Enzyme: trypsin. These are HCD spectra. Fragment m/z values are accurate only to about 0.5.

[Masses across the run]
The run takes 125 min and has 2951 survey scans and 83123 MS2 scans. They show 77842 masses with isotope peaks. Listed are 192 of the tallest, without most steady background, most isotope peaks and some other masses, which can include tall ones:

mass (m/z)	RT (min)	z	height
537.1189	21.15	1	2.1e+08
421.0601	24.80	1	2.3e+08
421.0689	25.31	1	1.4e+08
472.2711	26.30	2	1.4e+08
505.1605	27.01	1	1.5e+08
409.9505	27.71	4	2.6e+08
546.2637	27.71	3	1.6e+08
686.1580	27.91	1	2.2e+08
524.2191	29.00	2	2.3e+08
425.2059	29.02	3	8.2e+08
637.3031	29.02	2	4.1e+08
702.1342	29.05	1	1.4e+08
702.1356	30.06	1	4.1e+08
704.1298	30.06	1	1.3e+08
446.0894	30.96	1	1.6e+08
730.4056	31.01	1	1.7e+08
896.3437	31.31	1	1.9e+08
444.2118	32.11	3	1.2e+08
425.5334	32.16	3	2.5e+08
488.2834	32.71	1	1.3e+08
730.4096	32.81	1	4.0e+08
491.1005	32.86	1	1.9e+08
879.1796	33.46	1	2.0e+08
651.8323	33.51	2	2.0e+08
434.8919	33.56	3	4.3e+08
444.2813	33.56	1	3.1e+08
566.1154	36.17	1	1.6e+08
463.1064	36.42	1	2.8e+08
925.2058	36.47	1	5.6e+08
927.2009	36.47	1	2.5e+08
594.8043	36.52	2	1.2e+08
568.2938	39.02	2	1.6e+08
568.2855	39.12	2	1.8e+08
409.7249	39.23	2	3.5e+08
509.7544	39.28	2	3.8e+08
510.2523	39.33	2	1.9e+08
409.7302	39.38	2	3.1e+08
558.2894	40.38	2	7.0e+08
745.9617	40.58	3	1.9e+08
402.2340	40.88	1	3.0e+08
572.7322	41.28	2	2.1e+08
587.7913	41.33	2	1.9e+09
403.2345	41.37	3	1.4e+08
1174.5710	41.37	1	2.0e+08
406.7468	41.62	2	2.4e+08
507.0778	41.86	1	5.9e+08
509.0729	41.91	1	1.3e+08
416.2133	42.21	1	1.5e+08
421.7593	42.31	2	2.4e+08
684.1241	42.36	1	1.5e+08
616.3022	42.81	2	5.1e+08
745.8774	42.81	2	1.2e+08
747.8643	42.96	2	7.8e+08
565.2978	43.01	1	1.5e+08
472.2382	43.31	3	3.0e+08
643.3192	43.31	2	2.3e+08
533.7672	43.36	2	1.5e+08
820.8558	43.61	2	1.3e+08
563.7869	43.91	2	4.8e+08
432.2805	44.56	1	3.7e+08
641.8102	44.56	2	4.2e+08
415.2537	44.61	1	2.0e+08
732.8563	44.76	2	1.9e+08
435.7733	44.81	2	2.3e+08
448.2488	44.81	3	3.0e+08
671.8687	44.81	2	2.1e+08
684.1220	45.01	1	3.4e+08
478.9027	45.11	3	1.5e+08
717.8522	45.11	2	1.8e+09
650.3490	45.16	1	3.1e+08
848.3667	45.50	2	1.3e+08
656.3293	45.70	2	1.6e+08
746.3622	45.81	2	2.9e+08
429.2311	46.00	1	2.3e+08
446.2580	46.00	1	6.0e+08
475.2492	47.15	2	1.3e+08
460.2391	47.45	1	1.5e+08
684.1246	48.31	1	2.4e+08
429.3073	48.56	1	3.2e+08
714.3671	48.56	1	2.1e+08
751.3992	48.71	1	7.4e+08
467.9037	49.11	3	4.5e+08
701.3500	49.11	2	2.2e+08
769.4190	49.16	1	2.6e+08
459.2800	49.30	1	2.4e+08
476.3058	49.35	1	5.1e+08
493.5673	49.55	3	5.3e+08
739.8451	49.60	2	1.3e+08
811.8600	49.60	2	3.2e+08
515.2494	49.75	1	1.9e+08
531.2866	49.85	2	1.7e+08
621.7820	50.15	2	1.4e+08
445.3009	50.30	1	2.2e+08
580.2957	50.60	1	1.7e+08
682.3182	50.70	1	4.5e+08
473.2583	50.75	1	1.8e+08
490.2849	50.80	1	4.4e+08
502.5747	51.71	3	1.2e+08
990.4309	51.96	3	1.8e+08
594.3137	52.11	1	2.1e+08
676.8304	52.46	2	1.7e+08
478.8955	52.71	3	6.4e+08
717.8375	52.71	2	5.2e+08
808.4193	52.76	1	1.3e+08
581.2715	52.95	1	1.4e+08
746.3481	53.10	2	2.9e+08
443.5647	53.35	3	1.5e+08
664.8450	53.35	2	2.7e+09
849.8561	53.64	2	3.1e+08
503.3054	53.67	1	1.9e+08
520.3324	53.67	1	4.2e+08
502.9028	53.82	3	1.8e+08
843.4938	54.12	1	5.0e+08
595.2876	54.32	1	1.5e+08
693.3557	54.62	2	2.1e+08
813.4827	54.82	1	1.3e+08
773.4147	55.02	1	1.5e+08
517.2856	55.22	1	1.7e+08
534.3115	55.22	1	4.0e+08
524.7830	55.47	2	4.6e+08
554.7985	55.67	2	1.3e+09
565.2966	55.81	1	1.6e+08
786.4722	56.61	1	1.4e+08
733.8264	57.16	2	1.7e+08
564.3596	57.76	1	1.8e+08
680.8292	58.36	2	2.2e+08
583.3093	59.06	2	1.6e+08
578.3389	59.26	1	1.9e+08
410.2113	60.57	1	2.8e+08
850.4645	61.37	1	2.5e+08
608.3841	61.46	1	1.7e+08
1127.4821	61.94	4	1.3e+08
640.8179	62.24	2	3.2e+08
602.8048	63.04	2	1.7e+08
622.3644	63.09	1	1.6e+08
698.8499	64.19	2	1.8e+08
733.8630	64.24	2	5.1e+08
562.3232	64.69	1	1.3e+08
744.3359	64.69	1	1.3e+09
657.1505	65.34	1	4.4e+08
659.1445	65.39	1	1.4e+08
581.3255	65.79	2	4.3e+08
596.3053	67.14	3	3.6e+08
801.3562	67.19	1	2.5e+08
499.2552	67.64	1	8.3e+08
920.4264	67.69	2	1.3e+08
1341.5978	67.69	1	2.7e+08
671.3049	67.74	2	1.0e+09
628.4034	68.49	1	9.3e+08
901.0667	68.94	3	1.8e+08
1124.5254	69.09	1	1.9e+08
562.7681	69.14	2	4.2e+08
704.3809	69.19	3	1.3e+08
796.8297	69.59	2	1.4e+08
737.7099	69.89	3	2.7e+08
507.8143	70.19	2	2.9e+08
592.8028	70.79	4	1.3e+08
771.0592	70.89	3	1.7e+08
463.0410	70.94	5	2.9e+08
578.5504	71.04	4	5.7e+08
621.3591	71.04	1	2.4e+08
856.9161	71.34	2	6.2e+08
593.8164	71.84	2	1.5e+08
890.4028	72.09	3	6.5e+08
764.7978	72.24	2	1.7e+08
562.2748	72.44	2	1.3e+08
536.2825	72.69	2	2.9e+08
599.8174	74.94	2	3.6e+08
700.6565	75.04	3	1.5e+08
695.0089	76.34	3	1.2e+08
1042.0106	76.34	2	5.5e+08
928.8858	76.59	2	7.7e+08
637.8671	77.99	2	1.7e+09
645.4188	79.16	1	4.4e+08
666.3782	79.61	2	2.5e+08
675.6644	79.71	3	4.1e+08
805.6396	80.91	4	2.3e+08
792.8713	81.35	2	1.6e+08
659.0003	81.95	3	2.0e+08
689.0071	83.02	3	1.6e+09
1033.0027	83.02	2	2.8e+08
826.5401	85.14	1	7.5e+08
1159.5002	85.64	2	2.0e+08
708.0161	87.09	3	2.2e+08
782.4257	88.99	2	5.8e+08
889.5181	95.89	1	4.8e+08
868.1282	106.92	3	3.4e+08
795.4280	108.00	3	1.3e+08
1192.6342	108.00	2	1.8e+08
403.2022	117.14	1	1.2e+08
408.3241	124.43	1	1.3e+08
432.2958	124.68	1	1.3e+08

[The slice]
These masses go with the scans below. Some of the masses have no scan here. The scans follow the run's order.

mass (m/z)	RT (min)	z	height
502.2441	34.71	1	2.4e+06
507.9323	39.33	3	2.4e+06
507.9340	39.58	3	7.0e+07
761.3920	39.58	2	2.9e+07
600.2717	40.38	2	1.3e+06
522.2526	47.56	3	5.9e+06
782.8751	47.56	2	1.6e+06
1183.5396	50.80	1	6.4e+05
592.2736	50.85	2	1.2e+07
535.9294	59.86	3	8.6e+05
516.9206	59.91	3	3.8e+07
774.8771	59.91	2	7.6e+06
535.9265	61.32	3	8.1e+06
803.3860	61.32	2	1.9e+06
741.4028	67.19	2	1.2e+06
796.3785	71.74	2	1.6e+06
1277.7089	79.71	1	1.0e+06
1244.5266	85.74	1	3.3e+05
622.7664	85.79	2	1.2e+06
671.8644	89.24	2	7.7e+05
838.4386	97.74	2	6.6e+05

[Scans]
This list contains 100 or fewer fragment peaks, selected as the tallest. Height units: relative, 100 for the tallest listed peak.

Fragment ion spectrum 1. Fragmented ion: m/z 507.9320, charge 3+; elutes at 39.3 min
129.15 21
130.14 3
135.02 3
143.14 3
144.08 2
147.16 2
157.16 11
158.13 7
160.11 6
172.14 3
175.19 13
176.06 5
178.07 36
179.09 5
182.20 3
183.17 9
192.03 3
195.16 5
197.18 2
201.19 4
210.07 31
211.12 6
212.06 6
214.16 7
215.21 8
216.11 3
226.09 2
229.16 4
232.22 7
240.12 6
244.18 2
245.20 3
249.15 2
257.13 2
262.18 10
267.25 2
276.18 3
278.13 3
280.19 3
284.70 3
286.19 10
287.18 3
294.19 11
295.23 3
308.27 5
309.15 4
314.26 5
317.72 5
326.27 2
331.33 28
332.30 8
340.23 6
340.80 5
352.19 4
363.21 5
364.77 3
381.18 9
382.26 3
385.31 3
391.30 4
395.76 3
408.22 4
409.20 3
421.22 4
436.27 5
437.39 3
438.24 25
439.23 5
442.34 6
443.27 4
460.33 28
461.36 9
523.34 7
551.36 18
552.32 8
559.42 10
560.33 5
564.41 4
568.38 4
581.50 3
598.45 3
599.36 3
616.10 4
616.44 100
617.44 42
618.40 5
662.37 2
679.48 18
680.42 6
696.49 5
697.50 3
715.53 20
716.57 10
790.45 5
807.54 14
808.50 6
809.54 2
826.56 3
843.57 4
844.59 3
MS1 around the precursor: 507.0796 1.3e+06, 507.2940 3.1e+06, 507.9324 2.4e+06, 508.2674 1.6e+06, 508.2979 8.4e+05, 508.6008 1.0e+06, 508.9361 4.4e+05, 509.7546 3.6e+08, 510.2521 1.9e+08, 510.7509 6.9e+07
Fragment annotation: y_1 +R = 175.19, y_2 +G = 232.22, y_3 +V = 331.33, y_4 +E = 460.33, y_5 +V = 559.42, y_6 +G = 616.44, y_7 +V = 715.53, y_8 +Q = 843.57, b_2 +NE = 244.18, b_3 +H = 381.18, b_4 +G = 438.24, b_5 +I = 551.36, b_6 +Q = 679.48, b_7 +Q = 807.54, y_1-H2O = 157.16, y_4-H2O = 442.34, y_6-H2O = 598.45, b_3 13C = 382.26, b_4 13C = 439.23, y_4 13C = 461.36, b_5 13C = 552.32, y_5 13C = 560.33, y_6 13C = 617.44, b_6 13C = 680.42, y_7 13C = 716.57, b_7 13C = 808.50
Match: NEHGIQQVGVEVGR
Assignment confidence: 99%

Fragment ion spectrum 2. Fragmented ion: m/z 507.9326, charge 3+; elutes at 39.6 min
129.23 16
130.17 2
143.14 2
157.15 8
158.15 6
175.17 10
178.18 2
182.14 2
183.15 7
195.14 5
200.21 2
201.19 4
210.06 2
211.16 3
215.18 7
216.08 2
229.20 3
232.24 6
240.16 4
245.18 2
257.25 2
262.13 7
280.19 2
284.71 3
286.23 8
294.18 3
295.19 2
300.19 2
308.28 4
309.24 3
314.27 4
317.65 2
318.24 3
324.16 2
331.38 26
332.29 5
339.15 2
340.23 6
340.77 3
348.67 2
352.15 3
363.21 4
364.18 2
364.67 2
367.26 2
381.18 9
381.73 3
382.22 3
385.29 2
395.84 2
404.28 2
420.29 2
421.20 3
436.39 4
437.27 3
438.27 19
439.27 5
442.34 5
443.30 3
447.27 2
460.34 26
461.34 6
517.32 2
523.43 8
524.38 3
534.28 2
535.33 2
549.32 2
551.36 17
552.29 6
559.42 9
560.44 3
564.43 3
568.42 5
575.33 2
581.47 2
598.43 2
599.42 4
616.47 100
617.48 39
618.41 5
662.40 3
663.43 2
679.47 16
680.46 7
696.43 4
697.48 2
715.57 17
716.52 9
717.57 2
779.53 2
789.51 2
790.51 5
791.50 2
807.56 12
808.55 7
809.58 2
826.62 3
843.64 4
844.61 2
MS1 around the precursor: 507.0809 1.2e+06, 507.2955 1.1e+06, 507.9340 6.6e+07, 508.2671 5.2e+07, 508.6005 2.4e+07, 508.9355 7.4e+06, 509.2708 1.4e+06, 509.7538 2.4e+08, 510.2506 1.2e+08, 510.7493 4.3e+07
Same precursor as scan 1 and at about the same time. The peaks in common include that scan's y_1, y_2, y_3, y_4, y_5, y_6, y_7 and y_8.
Fragment annotation: y_1 +R = 175.17, y_2 +G = 232.24, y_3 +V = 331.38, y_4 +E = 460.34, y_5 +V = 559.42, y_6 +G = 616.47, y_7 +V = 715.57, y_8 +Q = 843.64, b_3 +NEH = 381.18, b_4 +G = 438.27, b_5 +I = 551.36, b_6 +Q = 679.47, b_7 +Q = 807.56, b_7++ = 404.28, y_4-H2O = 442.34, y_6-NH3 = 599.42, b_3-H2O = 363.21, b_6-NH3 = 662.40, y_1-H2O or y_3-H2O++ = 157.15, b_4 13C = 439.27, y_4 13C = 461.34, b_5 13C = 552.29, y_5 13C = 560.44, y_6 13C = 617.48, b_6-NH3 13C = 663.43, b_6 13C = 680.46, y_7 13C = 716.52, b_7 13C = 808.55, y_8 13C = 844.61
Match: NEHGIQQVGVEVGR
Assignment confidence: 99%

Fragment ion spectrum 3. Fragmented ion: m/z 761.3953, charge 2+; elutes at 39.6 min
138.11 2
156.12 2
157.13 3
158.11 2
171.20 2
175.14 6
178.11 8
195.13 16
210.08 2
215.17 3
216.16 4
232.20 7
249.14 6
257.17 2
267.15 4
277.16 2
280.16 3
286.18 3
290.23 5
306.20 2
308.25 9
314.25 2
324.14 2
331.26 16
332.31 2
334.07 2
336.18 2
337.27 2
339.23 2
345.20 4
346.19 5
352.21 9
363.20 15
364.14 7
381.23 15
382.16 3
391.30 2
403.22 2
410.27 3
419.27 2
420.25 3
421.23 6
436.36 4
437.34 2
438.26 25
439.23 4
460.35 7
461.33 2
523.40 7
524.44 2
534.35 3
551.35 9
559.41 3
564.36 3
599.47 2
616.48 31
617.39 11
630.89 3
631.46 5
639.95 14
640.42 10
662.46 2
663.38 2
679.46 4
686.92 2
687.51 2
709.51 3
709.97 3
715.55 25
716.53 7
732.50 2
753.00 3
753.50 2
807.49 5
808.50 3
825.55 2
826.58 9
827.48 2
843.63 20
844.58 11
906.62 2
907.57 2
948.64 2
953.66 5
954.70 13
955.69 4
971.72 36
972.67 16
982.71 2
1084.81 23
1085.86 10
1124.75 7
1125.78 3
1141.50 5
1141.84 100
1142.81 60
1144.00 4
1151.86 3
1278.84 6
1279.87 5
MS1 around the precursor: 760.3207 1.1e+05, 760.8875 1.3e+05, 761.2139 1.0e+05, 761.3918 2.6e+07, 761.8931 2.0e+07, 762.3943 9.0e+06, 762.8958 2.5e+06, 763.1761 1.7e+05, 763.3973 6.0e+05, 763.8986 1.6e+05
Same neutral mass as scan 2, in a different charge state and at about the same time. The peaks in common include that scan's y_1, y_2, y_3, y_4, y_5, y_6, y_7 and y_8.
Fragment annotation: y_1 +R = 175.14, y_2 +G = 232.20, y_3 +V = 331.26, y_4 +E = 460.35, y_5 +V = 559.41, y_6 +G = 616.48, y_7 +V = 715.55, y_8 +Q = 843.63, y_9 +Q = 971.72, y_10 +I = 1084.81, y_11 +G = 1141.84, y_12 +H = 1278.84, y_12++ = 639.95, b_3 +NEH = 381.23, b_4 +G = 438.26, b_5 +I = 551.35, b_6 +Q = 679.46, b_7 +Q = 807.49, b_8 +V = 906.62, y_2-NH3 = 215.17, y_3-NH3 = 314.25, y_8-H2O = 825.55, y_8-NH3 = 826.58, y_9-H2O = 953.66, y_9-NH3 = 954.70, y_11-NH3 = 1124.75, b_3-H2O = 363.20, b_4-H2O = 420.25, b_4-NH3 = 421.23, b_5-NH3 = 534.35, b_6-NH3 = 662.46, a_2 = 216.16, a_4 = 410.27, a_5 = 523.40, b_3 13C = 382.16, b_4 13C = 439.23, y_4 13C = 461.33, y_6 13C = 617.39, y_7 13C = 716.53, b_7 13C = 808.50, y_8-NH3 13C = 827.48, y_8 13C = 844.58, y_9-NH3 13C = 955.69, y_9 13C = 972.67, y_10 13C = 1085.86, y_11-NH3 13C = 1125.78, y_11 13C = 1142.81, y_12 13C = 1279.87
Match: NEHGIQQVGVEVGR
Assignment confidence: 99%

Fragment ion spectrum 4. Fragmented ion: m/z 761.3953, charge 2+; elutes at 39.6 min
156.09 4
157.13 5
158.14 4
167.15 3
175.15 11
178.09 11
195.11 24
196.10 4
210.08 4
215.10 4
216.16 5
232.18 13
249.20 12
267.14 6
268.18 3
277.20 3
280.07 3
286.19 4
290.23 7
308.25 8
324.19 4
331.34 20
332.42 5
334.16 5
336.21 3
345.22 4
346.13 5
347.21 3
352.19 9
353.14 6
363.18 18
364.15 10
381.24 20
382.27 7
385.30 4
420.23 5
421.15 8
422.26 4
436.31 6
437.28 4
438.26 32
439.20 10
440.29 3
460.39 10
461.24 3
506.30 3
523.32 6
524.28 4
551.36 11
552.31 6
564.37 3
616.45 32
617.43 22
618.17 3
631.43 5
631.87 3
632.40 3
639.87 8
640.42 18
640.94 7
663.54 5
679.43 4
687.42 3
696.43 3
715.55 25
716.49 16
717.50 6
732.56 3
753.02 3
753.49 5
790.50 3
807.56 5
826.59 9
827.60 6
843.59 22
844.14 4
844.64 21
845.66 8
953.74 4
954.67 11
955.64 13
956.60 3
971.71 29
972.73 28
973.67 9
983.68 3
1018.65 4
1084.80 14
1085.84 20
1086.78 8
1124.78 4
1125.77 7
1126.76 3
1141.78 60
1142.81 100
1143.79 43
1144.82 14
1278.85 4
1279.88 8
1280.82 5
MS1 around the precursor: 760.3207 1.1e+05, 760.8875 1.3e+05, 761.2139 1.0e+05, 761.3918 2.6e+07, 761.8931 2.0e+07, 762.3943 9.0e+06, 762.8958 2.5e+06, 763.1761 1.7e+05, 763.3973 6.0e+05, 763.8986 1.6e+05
Same precursor as scan 3 and at about the same time. The peaks in common include that scan's y_6, y_7, y_8, y_9, y_10, y_11, y_12 and y_12++.
Fragment annotation: y_1 +R = 175.15, y_2 +G = 232.18, y_3 +V = 331.34, y_4 +E = 460.39, y_6 +GV = 616.45, y_7 +V = 715.55, y_8 +Q = 843.59, y_9 +Q = 971.71, y_10 +I = 1084.80, y_11 +G = 1141.78, y_12 +H = 1278.85, y_12++ = 639.87, b_3 +NEH = 381.24, b_4 +G = 438.26, b_5 +I = 551.36, b_6 +Q = 679.43, b_7 +Q = 807.56, y_8-NH3 = 826.59, y_9-NH3 = 954.67, y_11-NH3 = 1124.78, b_3-H2O = 363.18, b_4-H2O = 420.23, b_4-NH3 = 421.15, b_7-NH3 = 790.50, a_2 = 216.16, b_3 13C = 382.27, b_4 13C = 439.20, y_4 13C = 461.24, b_5 13C = 552.31, y_8-NH3 13C = 827.60
Match: NEHGIQQVGVEVGR
Assignment confidence: 99%

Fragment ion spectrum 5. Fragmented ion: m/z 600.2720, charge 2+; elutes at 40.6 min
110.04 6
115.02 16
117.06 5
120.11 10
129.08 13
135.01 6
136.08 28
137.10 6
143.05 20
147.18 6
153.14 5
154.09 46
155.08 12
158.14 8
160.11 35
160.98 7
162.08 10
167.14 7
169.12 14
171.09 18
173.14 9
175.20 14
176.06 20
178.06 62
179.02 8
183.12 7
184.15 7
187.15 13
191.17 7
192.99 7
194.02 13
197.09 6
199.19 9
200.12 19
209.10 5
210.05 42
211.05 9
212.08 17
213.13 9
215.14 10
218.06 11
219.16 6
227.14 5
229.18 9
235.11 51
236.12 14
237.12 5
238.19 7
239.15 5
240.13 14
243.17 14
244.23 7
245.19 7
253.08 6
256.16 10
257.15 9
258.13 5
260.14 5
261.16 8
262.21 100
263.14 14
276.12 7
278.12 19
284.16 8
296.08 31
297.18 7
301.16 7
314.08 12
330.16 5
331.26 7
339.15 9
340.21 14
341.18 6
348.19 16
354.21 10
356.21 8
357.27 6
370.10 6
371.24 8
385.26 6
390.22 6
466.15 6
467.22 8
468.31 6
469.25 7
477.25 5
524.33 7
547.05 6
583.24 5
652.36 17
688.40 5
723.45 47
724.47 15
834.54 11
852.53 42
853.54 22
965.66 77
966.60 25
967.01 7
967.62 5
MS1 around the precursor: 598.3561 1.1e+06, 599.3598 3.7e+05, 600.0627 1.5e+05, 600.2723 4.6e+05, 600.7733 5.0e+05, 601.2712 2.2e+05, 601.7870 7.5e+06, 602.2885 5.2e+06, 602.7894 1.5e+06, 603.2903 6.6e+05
Fragment annotation: y_1 +R = 175.20, y_2 +S = 262.21, y_4 +FD = 524.33, y_5 +Q = 652.36, y_6 +A = 723.45, y_7 +E = 852.53, y_8 +L = 965.66, b_2 +SM(+15.99) = 235.11, b_3 +L = 348.19, b_4 +E = 477.25, y_1-NH3 = 158.14, b_3-H2O = 330.16, immonium F = 120.11, y_6 13C = 724.47, y_7 13C = 853.54, y_8 13C = 966.60
Match: SM(+15.99)LEAQFDSR
Assignment confidence: 99%

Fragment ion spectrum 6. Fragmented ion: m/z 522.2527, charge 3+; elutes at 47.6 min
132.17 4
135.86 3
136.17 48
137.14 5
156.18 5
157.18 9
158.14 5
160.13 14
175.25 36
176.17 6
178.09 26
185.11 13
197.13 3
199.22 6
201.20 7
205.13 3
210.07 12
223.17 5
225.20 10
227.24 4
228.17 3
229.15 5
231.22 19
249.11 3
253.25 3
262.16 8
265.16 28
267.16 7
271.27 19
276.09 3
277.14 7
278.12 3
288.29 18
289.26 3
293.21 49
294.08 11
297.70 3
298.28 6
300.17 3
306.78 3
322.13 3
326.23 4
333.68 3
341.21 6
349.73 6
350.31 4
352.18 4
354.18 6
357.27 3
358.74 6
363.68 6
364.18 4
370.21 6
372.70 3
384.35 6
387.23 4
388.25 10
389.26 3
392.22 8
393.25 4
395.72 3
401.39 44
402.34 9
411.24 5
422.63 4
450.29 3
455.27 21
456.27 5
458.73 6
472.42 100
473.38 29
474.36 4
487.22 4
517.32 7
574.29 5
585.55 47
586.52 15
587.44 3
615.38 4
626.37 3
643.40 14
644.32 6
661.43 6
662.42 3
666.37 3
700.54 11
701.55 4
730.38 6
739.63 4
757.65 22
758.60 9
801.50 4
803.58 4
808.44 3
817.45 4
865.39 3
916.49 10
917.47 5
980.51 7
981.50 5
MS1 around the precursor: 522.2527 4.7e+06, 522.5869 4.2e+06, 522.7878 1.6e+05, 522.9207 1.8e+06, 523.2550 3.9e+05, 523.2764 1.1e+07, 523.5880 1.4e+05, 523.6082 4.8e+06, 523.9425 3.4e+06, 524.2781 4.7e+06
Fragment annotation: y_1 +R = 175.25, y_2 +L = 288.29, y_3 +L = 401.39, y_4 +A = 472.42, y_5 +I = 585.55, y_5++ = 293.21, y_6 +D = 700.54, y_7 +G = 757.65, b_3 +YSH = 388.25, b_4 +E = 517.32, b_5 +G = 574.29, b_6 +S = 661.43, b_7 +M(+15.99) = 808.44, b_8 +G = 865.39, b_9 +D = 980.51, y_1-H2O = 157.18, y_2-NH3 = 271.27, b_6-H2O = 643.40, a_2 = 223.17, immonium Y = 136.17, b_3 13C = 389.26, y_3 13C = 402.34, y_4 13C = 473.38, y_5 13C = 586.52, b_6-H2O 13C = 644.32, b_6 13C = 662.42, y_7 13C = 758.60, b_9 13C = 981.50
Match: YSHEGSM(+15.99)GDIALLR
Assignment confidence: 99%

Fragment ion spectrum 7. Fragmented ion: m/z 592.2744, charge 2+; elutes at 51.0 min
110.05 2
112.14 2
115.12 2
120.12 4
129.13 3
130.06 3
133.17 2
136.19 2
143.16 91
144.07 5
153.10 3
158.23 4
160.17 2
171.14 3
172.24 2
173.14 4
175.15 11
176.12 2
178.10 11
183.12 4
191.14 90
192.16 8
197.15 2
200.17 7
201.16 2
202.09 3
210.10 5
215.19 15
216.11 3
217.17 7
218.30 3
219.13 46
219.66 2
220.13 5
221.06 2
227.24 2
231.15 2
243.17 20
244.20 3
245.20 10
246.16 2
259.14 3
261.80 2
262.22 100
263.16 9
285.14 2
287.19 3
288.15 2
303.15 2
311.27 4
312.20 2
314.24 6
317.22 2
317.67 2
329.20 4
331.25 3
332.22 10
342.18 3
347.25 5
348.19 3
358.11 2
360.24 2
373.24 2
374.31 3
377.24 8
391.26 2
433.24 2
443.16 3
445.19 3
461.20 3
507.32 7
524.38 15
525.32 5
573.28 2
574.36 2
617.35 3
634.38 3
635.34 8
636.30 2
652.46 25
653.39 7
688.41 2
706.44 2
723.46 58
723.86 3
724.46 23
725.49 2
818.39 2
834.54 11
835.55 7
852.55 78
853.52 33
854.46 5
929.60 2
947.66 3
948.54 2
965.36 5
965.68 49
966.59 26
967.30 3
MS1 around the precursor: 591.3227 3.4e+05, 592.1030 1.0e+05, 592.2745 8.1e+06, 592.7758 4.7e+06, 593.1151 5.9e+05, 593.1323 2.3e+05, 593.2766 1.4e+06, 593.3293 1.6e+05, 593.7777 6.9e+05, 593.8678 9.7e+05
Compared with scan 5, the neutral mass is about 16.00 Da lighter. Recurring here: that scan's y_1, y_2, y_4, y_5, y_6, y_7 and y_8. Shifted by that mass: scan 5's b_2 to 219.13, b_3 to 332.22, b_4 to 461.20.
Fragment annotation: y_1 +R = 175.15, y_2 +S = 262.22, y_3 +D = 377.24, y_4 +F = 524.38, y_5 +Q = 652.46, y_6 +A = 723.46, y_7 +E = 852.55, y_8 +L = 965.68, b_2 +SM = 219.13, b_3 +L = 332.22, b_4 +E = 461.20, y_2-NH3 = 245.20, y_3-NH3 = 360.24, y_4-NH3 = 507.32, y_5-H2O = 634.38, y_5-NH3 = 635.34, y_6-NH3 = 706.44, y_7-H2O = 834.54, b_3-H2O = 314.24, a_2 = 191.14, immonium F = 120.12, y_4 13C = 525.32, y_5-NH3 13C = 636.30, y_5 13C = 653.39, y_7-H2O 13C = 835.55, y_7 13C = 853.52, y_8 13C = 966.59
Match: SMLEAQFDSR
Assignment confidence: 99%

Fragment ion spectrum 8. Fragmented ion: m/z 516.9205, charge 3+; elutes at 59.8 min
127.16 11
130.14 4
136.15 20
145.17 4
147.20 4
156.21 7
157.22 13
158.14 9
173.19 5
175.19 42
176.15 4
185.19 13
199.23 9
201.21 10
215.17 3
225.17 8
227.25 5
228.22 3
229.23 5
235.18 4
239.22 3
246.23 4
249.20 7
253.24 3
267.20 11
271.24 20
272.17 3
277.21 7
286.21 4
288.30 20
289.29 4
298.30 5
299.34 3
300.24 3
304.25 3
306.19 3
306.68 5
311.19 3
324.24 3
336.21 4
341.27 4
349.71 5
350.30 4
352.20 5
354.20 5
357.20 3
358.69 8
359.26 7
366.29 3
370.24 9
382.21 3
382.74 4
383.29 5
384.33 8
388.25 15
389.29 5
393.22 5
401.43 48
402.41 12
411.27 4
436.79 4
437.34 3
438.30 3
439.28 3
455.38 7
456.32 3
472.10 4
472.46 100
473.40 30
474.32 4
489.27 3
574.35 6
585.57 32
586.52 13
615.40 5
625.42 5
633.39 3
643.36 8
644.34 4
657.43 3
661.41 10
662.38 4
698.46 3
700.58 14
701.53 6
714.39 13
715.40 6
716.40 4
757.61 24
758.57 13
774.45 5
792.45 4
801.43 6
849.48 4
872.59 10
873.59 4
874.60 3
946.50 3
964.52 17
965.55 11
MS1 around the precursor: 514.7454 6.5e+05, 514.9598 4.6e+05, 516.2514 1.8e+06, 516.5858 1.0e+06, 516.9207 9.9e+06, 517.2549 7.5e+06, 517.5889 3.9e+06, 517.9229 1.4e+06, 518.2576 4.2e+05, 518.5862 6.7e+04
Against scan 6, this peptide measures about 16.00 Da lighter. Shared peaks include scan 6's b_6, y_1, y_2, y_3, y_4, y_5, y_6 and y_7. Moved by the same mass: that scan's b_7 to 792.45, b_8 to 849.48, b_9 to 964.52.
Fragment annotation: y_1 +R = 175.19, y_2 +L = 288.30, y_3 +L = 401.43, y_3++ = 201.21, y_4 +A = 472.46, y_5 +I = 585.57, y_6 +D = 700.58, y_7 +G = 757.61, b_3 +YSH = 388.25, b_5 +EG = 574.35, b_6 +S = 661.41, b_7 +M = 792.45, b_8 +G = 849.48, b_9 +D = 964.52, y_1-H2O = 157.22, y_2-NH3 = 271.24, b_3-H2O = 370.24, b_6-H2O = 643.36, immonium Y = 136.15, b_3 13C = 389.29, y_3 13C = 402.41, y_4 13C = 473.40, y_5 13C = 586.52, b_6-H2O 13C = 644.34, b_6 13C = 662.38, y_6 13C = 701.53, y_7 13C = 758.57, b_9 13C = 965.55
Match: YSHEGSMGDIALLR
Assignment confidence: 99%

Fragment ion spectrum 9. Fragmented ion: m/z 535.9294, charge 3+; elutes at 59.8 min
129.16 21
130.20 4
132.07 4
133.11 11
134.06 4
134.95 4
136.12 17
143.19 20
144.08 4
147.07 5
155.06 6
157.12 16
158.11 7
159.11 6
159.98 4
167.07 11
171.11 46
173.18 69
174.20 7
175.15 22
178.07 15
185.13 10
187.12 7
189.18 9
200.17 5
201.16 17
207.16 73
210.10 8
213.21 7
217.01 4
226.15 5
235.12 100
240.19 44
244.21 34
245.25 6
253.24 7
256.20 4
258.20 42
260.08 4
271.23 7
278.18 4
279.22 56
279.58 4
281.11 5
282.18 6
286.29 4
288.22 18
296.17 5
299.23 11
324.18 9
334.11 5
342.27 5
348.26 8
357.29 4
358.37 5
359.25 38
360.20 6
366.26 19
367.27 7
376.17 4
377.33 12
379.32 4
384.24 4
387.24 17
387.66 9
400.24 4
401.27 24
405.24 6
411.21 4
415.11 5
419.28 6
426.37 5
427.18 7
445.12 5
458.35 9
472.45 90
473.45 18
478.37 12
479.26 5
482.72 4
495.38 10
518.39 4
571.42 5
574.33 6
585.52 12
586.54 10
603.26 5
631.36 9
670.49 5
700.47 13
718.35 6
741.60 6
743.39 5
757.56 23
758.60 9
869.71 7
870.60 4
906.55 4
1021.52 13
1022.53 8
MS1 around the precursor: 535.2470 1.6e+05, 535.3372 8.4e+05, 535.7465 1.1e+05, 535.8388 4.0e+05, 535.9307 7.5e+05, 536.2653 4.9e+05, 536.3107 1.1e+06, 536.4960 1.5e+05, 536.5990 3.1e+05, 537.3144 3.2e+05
Fragment annotation: y_1 +R = 175.15, y_2 +L = 288.22, y_3 +L = 401.27, y_3++ = 201.16, y_4 +A = 472.45, y_5 +I = 585.52, y_6 +D = 700.47, y_7 +G = 757.56, y_7++ = 379.32, b_4 = 574.33, b_5 +G = 631.36, b_6 +S = 718.35, b_9 +MGD = 1021.52, y_1-H2O = 157.12, y_2-NH3 = 271.23, y_3-NH3 = 384.24, b_3-H2O = 427.18, immonium Y = 136.12, y_4 13C = 473.45, y_7 13C = 758.60, b_9 13C = 1022.53
Match: YSH(+57.02)EGSMGDIALLR
Assignment confidence: 45%
Other contenders: (+57.02)-YSHEGSMGDIALLR (prob. 25%)

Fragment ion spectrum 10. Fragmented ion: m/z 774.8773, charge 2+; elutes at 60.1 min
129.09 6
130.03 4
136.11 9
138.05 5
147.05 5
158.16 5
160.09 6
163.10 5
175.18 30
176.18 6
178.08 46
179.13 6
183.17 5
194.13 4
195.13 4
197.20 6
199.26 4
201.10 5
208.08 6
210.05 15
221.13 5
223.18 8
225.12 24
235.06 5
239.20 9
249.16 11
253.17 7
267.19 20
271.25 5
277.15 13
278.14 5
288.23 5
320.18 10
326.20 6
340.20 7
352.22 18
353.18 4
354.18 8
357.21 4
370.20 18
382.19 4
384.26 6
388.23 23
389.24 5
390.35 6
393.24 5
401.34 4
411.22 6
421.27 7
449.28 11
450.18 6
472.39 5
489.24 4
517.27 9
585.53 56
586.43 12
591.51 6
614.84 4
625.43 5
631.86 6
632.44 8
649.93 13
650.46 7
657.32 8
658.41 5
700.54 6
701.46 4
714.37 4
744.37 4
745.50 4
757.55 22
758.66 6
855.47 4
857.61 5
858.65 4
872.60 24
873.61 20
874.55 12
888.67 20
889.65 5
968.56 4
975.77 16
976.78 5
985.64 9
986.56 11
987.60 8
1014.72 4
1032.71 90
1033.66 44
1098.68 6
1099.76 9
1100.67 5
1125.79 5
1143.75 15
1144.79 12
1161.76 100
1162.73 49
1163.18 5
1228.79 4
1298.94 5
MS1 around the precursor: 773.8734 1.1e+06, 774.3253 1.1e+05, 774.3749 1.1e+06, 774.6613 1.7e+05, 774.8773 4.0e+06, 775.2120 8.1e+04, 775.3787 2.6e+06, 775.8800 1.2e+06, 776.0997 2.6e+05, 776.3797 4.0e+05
Same neutral mass as scan 8, at another charge and at about the same time. The peaks in common include that scan's b_3, y_1, y_2, y_3, y_4, y_5, y_6 and y_7.
Fragment annotation: y_1 +R = 175.18, y_2 +L = 288.23, y_3 +L = 401.34, y_4 +A = 472.39, y_5 +I = 585.53, y_6 +D = 700.54, y_7 +G = 757.55, y_8 +M = 888.67, y_9 +S = 975.77, y_10 +G = 1032.71, y_11 +E = 1161.76, y_12++ +H = 649.93, b_3 +YSH = 388.23, b_4 +E = 517.27, y_10-H2O = 1014.72, y_11-H2O = 1143.75, b_3-H2O = 370.20, a_2 = 223.18, a_4 = 489.24, b_3 13C = 389.24, y_5 13C = 586.43, y_7 13C = 758.66, y_8 13C = 889.65, y_9 13C = 976.78, y_10 13C = 1033.66, y_11-H2O 13C = 1144.79, y_11 13C = 1162.73
Match: YSHEGSMGDIALLR
Assignment confidence: 99%

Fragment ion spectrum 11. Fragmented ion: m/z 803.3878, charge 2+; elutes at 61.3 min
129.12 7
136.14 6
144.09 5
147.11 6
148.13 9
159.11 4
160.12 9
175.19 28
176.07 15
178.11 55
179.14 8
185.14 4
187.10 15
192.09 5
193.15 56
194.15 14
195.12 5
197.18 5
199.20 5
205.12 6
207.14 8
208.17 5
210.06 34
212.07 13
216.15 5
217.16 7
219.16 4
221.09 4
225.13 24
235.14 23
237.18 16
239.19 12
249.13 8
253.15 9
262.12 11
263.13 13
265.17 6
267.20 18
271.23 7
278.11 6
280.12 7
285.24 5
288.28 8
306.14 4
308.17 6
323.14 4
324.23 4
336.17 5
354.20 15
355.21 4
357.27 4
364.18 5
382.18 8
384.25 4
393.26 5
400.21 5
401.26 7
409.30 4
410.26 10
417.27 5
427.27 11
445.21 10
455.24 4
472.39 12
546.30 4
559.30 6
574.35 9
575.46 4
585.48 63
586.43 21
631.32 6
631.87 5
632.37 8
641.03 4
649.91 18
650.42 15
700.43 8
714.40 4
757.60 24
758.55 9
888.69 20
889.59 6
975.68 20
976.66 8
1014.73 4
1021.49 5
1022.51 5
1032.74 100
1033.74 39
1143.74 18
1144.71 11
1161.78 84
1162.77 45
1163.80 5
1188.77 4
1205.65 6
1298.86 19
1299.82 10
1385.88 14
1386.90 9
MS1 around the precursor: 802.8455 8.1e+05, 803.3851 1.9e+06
Compared with scan 10, the neutral mass is about 57.02 Da heavier. The peaks in common include that scan's y_4, y_5, y_7, y_8, y_9, y_10, y_11 and y_12++. Moved by the same mass: that scan's b_4 to 574.35.
Fragment annotation: y_1 +R = 175.19, y_2 +L = 288.28, y_4 +AL = 472.39, y_5 +I = 585.48, y_7 +GD = 757.60, y_8 +M = 888.69, y_9 +S = 975.68, y_10 +G = 1032.74, y_11 +E = 1161.78, y_12 +H = 1298.86, y_12++ = 649.91, y_13 +S = 1385.88, b_1 +(+57.02)-Y = 221.09, b_2 +S = 308.17, b_4 +HE = 574.35, b_5 +G = 631.32, b_9 = 1021.49, b_11 +IA = 1205.65, y_2-NH3 = 271.23, y_10-H2O = 1014.73, y_11-H2O = 1143.74, b_3-H2O = 427.27, b_6-H2O = 700.43, a_1 = 193.15, a_3 = 417.27, a_4 = 546.30, b_3 or y_8++ = 445.21, immonium Y = 136.14, b_4 13C = 575.46, y_5 13C = 586.43, y_7 13C = 758.55, y_8 13C = 889.59, y_9 13C = 976.66, y_10 13C = 1033.74, y_11 13C = 1162.77, y_12 13C = 1299.82, y_13 13C = 1386.90
Match: (+57.02)-YSHEGSMGDIALLR
Assignment confidence: 85%

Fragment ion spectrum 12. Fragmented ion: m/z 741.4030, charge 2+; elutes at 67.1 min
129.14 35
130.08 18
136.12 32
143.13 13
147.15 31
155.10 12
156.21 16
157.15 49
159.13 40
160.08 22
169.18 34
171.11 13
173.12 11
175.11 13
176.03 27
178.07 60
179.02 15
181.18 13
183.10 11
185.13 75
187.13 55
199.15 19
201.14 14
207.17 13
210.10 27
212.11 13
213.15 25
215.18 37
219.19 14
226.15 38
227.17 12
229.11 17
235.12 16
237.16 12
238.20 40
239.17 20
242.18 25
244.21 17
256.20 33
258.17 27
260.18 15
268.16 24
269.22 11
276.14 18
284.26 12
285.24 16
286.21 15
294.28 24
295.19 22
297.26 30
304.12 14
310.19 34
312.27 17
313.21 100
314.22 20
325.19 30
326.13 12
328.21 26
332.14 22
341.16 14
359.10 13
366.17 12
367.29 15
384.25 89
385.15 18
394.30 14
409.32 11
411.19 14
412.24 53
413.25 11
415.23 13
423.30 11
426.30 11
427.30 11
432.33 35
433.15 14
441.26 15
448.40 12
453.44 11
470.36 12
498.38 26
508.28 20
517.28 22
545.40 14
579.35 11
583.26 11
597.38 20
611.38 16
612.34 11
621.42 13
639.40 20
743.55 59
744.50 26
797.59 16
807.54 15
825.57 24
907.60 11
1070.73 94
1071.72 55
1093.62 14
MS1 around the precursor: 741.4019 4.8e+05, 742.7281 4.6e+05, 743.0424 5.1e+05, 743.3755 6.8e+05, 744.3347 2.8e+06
Fragment annotation: y_1 +K = 147.15, y_3 +WV = 432.33, y_4 +I = 545.40, y_6 +PT = 743.55, y_9 +PTE = 1070.73, b_2 +SP = 185.13, b_3 +A = 256.20, b_4 +G = 313.21, b_5 +V = 412.24, y_1-H2O = 129.14, b_3-H2O = 238.20, b_5-H2O = 394.30, a_2 = 157.15, a_4 = 285.24, a_5 = 384.25, immonium W = 159.13, b_5 13C = 413.25, y_3 13C = 433.15, y_6 13C = 744.50, y_9 13C = 1071.72
Match: SPAGVPTEPTIWVK
Assignment confidence: 99%

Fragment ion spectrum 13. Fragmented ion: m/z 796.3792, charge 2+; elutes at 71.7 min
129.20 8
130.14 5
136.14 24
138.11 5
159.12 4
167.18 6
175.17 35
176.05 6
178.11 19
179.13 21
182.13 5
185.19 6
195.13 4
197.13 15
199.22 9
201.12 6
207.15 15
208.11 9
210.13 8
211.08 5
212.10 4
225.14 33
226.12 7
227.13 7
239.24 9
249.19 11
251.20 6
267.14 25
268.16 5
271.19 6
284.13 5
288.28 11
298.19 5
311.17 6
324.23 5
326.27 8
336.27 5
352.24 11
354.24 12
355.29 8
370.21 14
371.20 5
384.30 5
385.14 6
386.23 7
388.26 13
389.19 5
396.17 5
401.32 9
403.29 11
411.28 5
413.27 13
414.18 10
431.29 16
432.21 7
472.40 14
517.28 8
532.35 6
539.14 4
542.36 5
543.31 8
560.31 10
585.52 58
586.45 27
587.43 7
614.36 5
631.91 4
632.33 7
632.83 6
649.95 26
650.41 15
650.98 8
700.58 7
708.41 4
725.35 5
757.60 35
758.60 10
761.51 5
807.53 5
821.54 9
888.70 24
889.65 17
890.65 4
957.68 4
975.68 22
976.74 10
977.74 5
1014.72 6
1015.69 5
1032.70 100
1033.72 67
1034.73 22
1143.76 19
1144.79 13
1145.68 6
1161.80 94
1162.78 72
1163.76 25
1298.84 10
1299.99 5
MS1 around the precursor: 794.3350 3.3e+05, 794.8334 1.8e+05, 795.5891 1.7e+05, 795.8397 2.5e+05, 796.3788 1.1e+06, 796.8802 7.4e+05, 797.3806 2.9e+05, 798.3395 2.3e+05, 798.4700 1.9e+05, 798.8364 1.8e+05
Relative to scan 11, the neutral mass is about 14.02 Da lighter. Shared peaks include scan 11's y_5, y_7, y_8, y_9, y_10, y_11, y_12 and y_12++. Moved by the same mass: scan 11's b_1 to 207.15, b_4 to 560.31.
Fragment annotation: y_1 +R = 175.17, y_2 +L = 288.28, y_3 +L = 401.32, y_4 +A = 472.40, y_5 +I = 585.52, y_6 +D = 700.58, y_7 +G = 757.60, y_8 +M = 888.70, y_9 +S = 975.68, y_10 +G = 1032.70, y_11 +E = 1161.80, y_12 +H = 1298.84, y_12++ = 649.95, b_1 +(+43.01)-Y = 207.15, b_3 +SH = 431.29, b_4 +E = 560.31, y_3-NH3 = 384.30, y_9-H2O = 957.68, y_10-H2O = 1014.72, y_11-H2O = 1143.76, b_3-H2O = 413.27, b_4-H2O = 542.36, a_1 = 179.13, a_3 = 403.29, a_4 = 532.35, immonium Y = 136.14, y_5 13C = 586.45, y_7 13C = 758.60, y_8 13C = 889.65, y_9 13C = 976.74, y_10 13C = 1033.72, y_11-H2O 13C = 1144.79, y_11 13C = 1162.78, y_12 13C = 1299.99
Match: (+43.01)-YSHEGSMGDIALLR
Assignment confidence: 90%

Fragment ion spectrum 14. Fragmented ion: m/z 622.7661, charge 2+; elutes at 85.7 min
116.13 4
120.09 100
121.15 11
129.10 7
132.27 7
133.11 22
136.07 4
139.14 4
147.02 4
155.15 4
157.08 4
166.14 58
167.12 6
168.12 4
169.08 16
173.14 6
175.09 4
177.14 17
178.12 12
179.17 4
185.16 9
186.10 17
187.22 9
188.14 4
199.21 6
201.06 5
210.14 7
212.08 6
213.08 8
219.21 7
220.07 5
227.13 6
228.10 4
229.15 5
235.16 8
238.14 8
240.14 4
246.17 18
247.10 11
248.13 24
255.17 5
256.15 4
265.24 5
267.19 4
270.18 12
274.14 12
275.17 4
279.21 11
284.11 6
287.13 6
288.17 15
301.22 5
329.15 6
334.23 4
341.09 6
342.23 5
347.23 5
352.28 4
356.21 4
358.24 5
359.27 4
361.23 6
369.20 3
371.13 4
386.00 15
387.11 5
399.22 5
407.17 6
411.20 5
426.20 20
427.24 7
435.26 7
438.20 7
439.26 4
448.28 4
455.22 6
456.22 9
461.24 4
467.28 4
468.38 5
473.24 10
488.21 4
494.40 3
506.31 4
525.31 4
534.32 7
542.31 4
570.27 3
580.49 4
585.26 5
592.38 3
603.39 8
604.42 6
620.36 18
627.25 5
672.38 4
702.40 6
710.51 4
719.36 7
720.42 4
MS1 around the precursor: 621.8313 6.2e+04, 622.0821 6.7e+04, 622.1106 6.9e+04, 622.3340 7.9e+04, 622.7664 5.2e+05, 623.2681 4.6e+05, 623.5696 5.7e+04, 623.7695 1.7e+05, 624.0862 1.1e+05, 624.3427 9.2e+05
Fragment annotation: y_1 +F = 166.14, y_2 +I = 279.21, y_3 +C(+57.02) = 439.26, b_2 +GQ = 186.10, b_3 +D = 301.22, b_4 +G = 358.24, b_5 +D = 473.24, b_6 +F = 620.36, b_7 +V = 719.36, b_2-NH3 = 169.08, b_3-NH3 = 284.11, b_5-H2O = 455.22, b_5-NH3 = 456.22, immonium F = 120.09, b_7 13C = 720.42
Match: GQDGDFVSC(+57.02)IF
Assignment confidence: 99%

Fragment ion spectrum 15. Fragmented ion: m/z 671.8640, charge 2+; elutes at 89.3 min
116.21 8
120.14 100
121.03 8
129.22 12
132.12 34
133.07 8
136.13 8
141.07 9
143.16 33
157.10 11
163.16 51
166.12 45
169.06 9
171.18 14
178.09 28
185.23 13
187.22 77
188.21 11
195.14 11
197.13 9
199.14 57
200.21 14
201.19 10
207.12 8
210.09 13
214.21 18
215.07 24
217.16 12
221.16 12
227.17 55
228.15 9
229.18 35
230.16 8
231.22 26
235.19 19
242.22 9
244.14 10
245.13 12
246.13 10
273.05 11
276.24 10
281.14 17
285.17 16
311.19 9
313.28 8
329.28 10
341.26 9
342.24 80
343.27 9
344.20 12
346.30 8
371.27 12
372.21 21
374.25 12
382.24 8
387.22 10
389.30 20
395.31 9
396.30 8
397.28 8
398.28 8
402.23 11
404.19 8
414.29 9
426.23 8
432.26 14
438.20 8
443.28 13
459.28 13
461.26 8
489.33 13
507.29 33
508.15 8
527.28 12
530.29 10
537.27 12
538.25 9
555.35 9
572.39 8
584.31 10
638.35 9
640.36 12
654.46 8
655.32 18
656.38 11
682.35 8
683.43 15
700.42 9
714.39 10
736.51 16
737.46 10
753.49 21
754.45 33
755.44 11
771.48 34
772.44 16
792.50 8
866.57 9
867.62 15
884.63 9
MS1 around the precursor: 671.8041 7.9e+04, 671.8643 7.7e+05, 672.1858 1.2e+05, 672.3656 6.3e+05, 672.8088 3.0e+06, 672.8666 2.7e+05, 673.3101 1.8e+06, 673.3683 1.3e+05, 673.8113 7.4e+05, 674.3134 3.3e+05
Fragment annotation: y_1 +L = 132.12, y_2 +V = 231.22, y_3 +D = 346.30, y_4 +I = 459.28, y_7 +QAI = 771.48, b_2 +GI = 171.18, b_4 +GT = 329.28, b_5 +N = 443.28, b_7 +EQ = 700.42, b_3-H2O = 210.09, b_4-H2O = 311.19, b_5-NH3 = 426.23, b_7-H2O = 682.35, b_9-H2O = 866.57, a_2 = 143.16, y_5 or b_6 = 572.39, y_7 13C = 772.44
Match: GIGTNEQAIIDVL
Assignment confidence: 98%

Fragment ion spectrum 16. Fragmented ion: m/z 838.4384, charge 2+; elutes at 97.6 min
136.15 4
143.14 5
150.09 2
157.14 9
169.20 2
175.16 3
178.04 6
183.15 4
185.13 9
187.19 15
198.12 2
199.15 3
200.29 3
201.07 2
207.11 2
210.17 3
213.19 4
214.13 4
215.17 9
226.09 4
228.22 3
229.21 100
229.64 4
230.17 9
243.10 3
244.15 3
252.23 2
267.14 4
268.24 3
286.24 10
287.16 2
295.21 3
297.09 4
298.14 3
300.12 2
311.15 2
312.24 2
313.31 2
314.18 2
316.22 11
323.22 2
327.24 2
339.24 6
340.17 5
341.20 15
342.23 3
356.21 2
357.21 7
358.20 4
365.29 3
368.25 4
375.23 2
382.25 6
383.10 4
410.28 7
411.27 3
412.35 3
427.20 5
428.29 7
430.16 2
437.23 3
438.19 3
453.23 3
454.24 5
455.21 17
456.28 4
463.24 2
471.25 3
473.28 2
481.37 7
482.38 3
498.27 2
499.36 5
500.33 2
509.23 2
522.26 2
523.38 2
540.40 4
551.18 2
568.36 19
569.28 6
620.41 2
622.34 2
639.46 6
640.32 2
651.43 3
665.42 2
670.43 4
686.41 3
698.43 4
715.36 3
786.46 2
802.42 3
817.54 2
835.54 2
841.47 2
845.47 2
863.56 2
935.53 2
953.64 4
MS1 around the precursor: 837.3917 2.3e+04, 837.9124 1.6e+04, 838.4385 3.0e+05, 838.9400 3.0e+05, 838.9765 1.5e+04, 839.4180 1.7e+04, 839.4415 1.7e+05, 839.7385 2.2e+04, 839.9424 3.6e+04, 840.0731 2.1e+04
Fragment annotation: y_2 +PL = 229.21, y_3 +S = 316.22, y_4 +F = 463.24, b_2 +TL = 215.17, b_3 +A = 286.24, b_4 +A = 357.21, b_5 +A = 428.29, b_6 +A = 499.36, b_4-H2O = 339.24, b_5-H2O = 410.28, b_6-H2O = 481.37, b_10-H2O = 935.53, a_2 = 187.19, a_7 = 568.36, b_5-H2O 13C = 411.27, b_6-H2O 13C = 482.38, b_6 13C = 500.33
Match: TLAAAAPDQNIFFSPL
Assignment confidence: 99%

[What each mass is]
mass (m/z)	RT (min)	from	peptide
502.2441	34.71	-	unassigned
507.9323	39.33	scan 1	NEHGIQQVGVEVGR
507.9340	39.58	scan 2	NEHGIQQVGVEVGR
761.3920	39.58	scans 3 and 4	NEHGIQQVGVEVGR
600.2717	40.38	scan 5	SM(+15.99)LEAQFDSR
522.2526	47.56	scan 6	YSHEGSM(+15.99)GDIALLR
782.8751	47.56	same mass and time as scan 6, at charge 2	YSHEGSM(+15.99)GDIALLR
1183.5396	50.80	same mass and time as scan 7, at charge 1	SMLEAQFDSR
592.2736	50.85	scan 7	SMLEAQFDSR
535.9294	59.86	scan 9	YSH(+57.02)EGSMGDIALLR (only a guess)
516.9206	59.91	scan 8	YSHEGSMGDIALLR
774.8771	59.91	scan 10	YSHEGSMGDIALLR
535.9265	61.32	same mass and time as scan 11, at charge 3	(+57.02)-YSHEGSMGDIALLR
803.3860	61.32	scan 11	(+57.02)-YSHEGSMGDIALLR
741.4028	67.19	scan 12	SPAGVPTEPTIWVK
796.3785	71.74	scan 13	(+43.01)-YSHEGSMGDIALLR
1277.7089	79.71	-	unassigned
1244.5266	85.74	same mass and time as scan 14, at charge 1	GQDGDFVSC(+57.02)IF
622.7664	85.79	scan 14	GQDGDFVSC(+57.02)IF
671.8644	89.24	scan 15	GIGTNEQAIIDVL
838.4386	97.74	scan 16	TLAAAAPDQNIFFSPL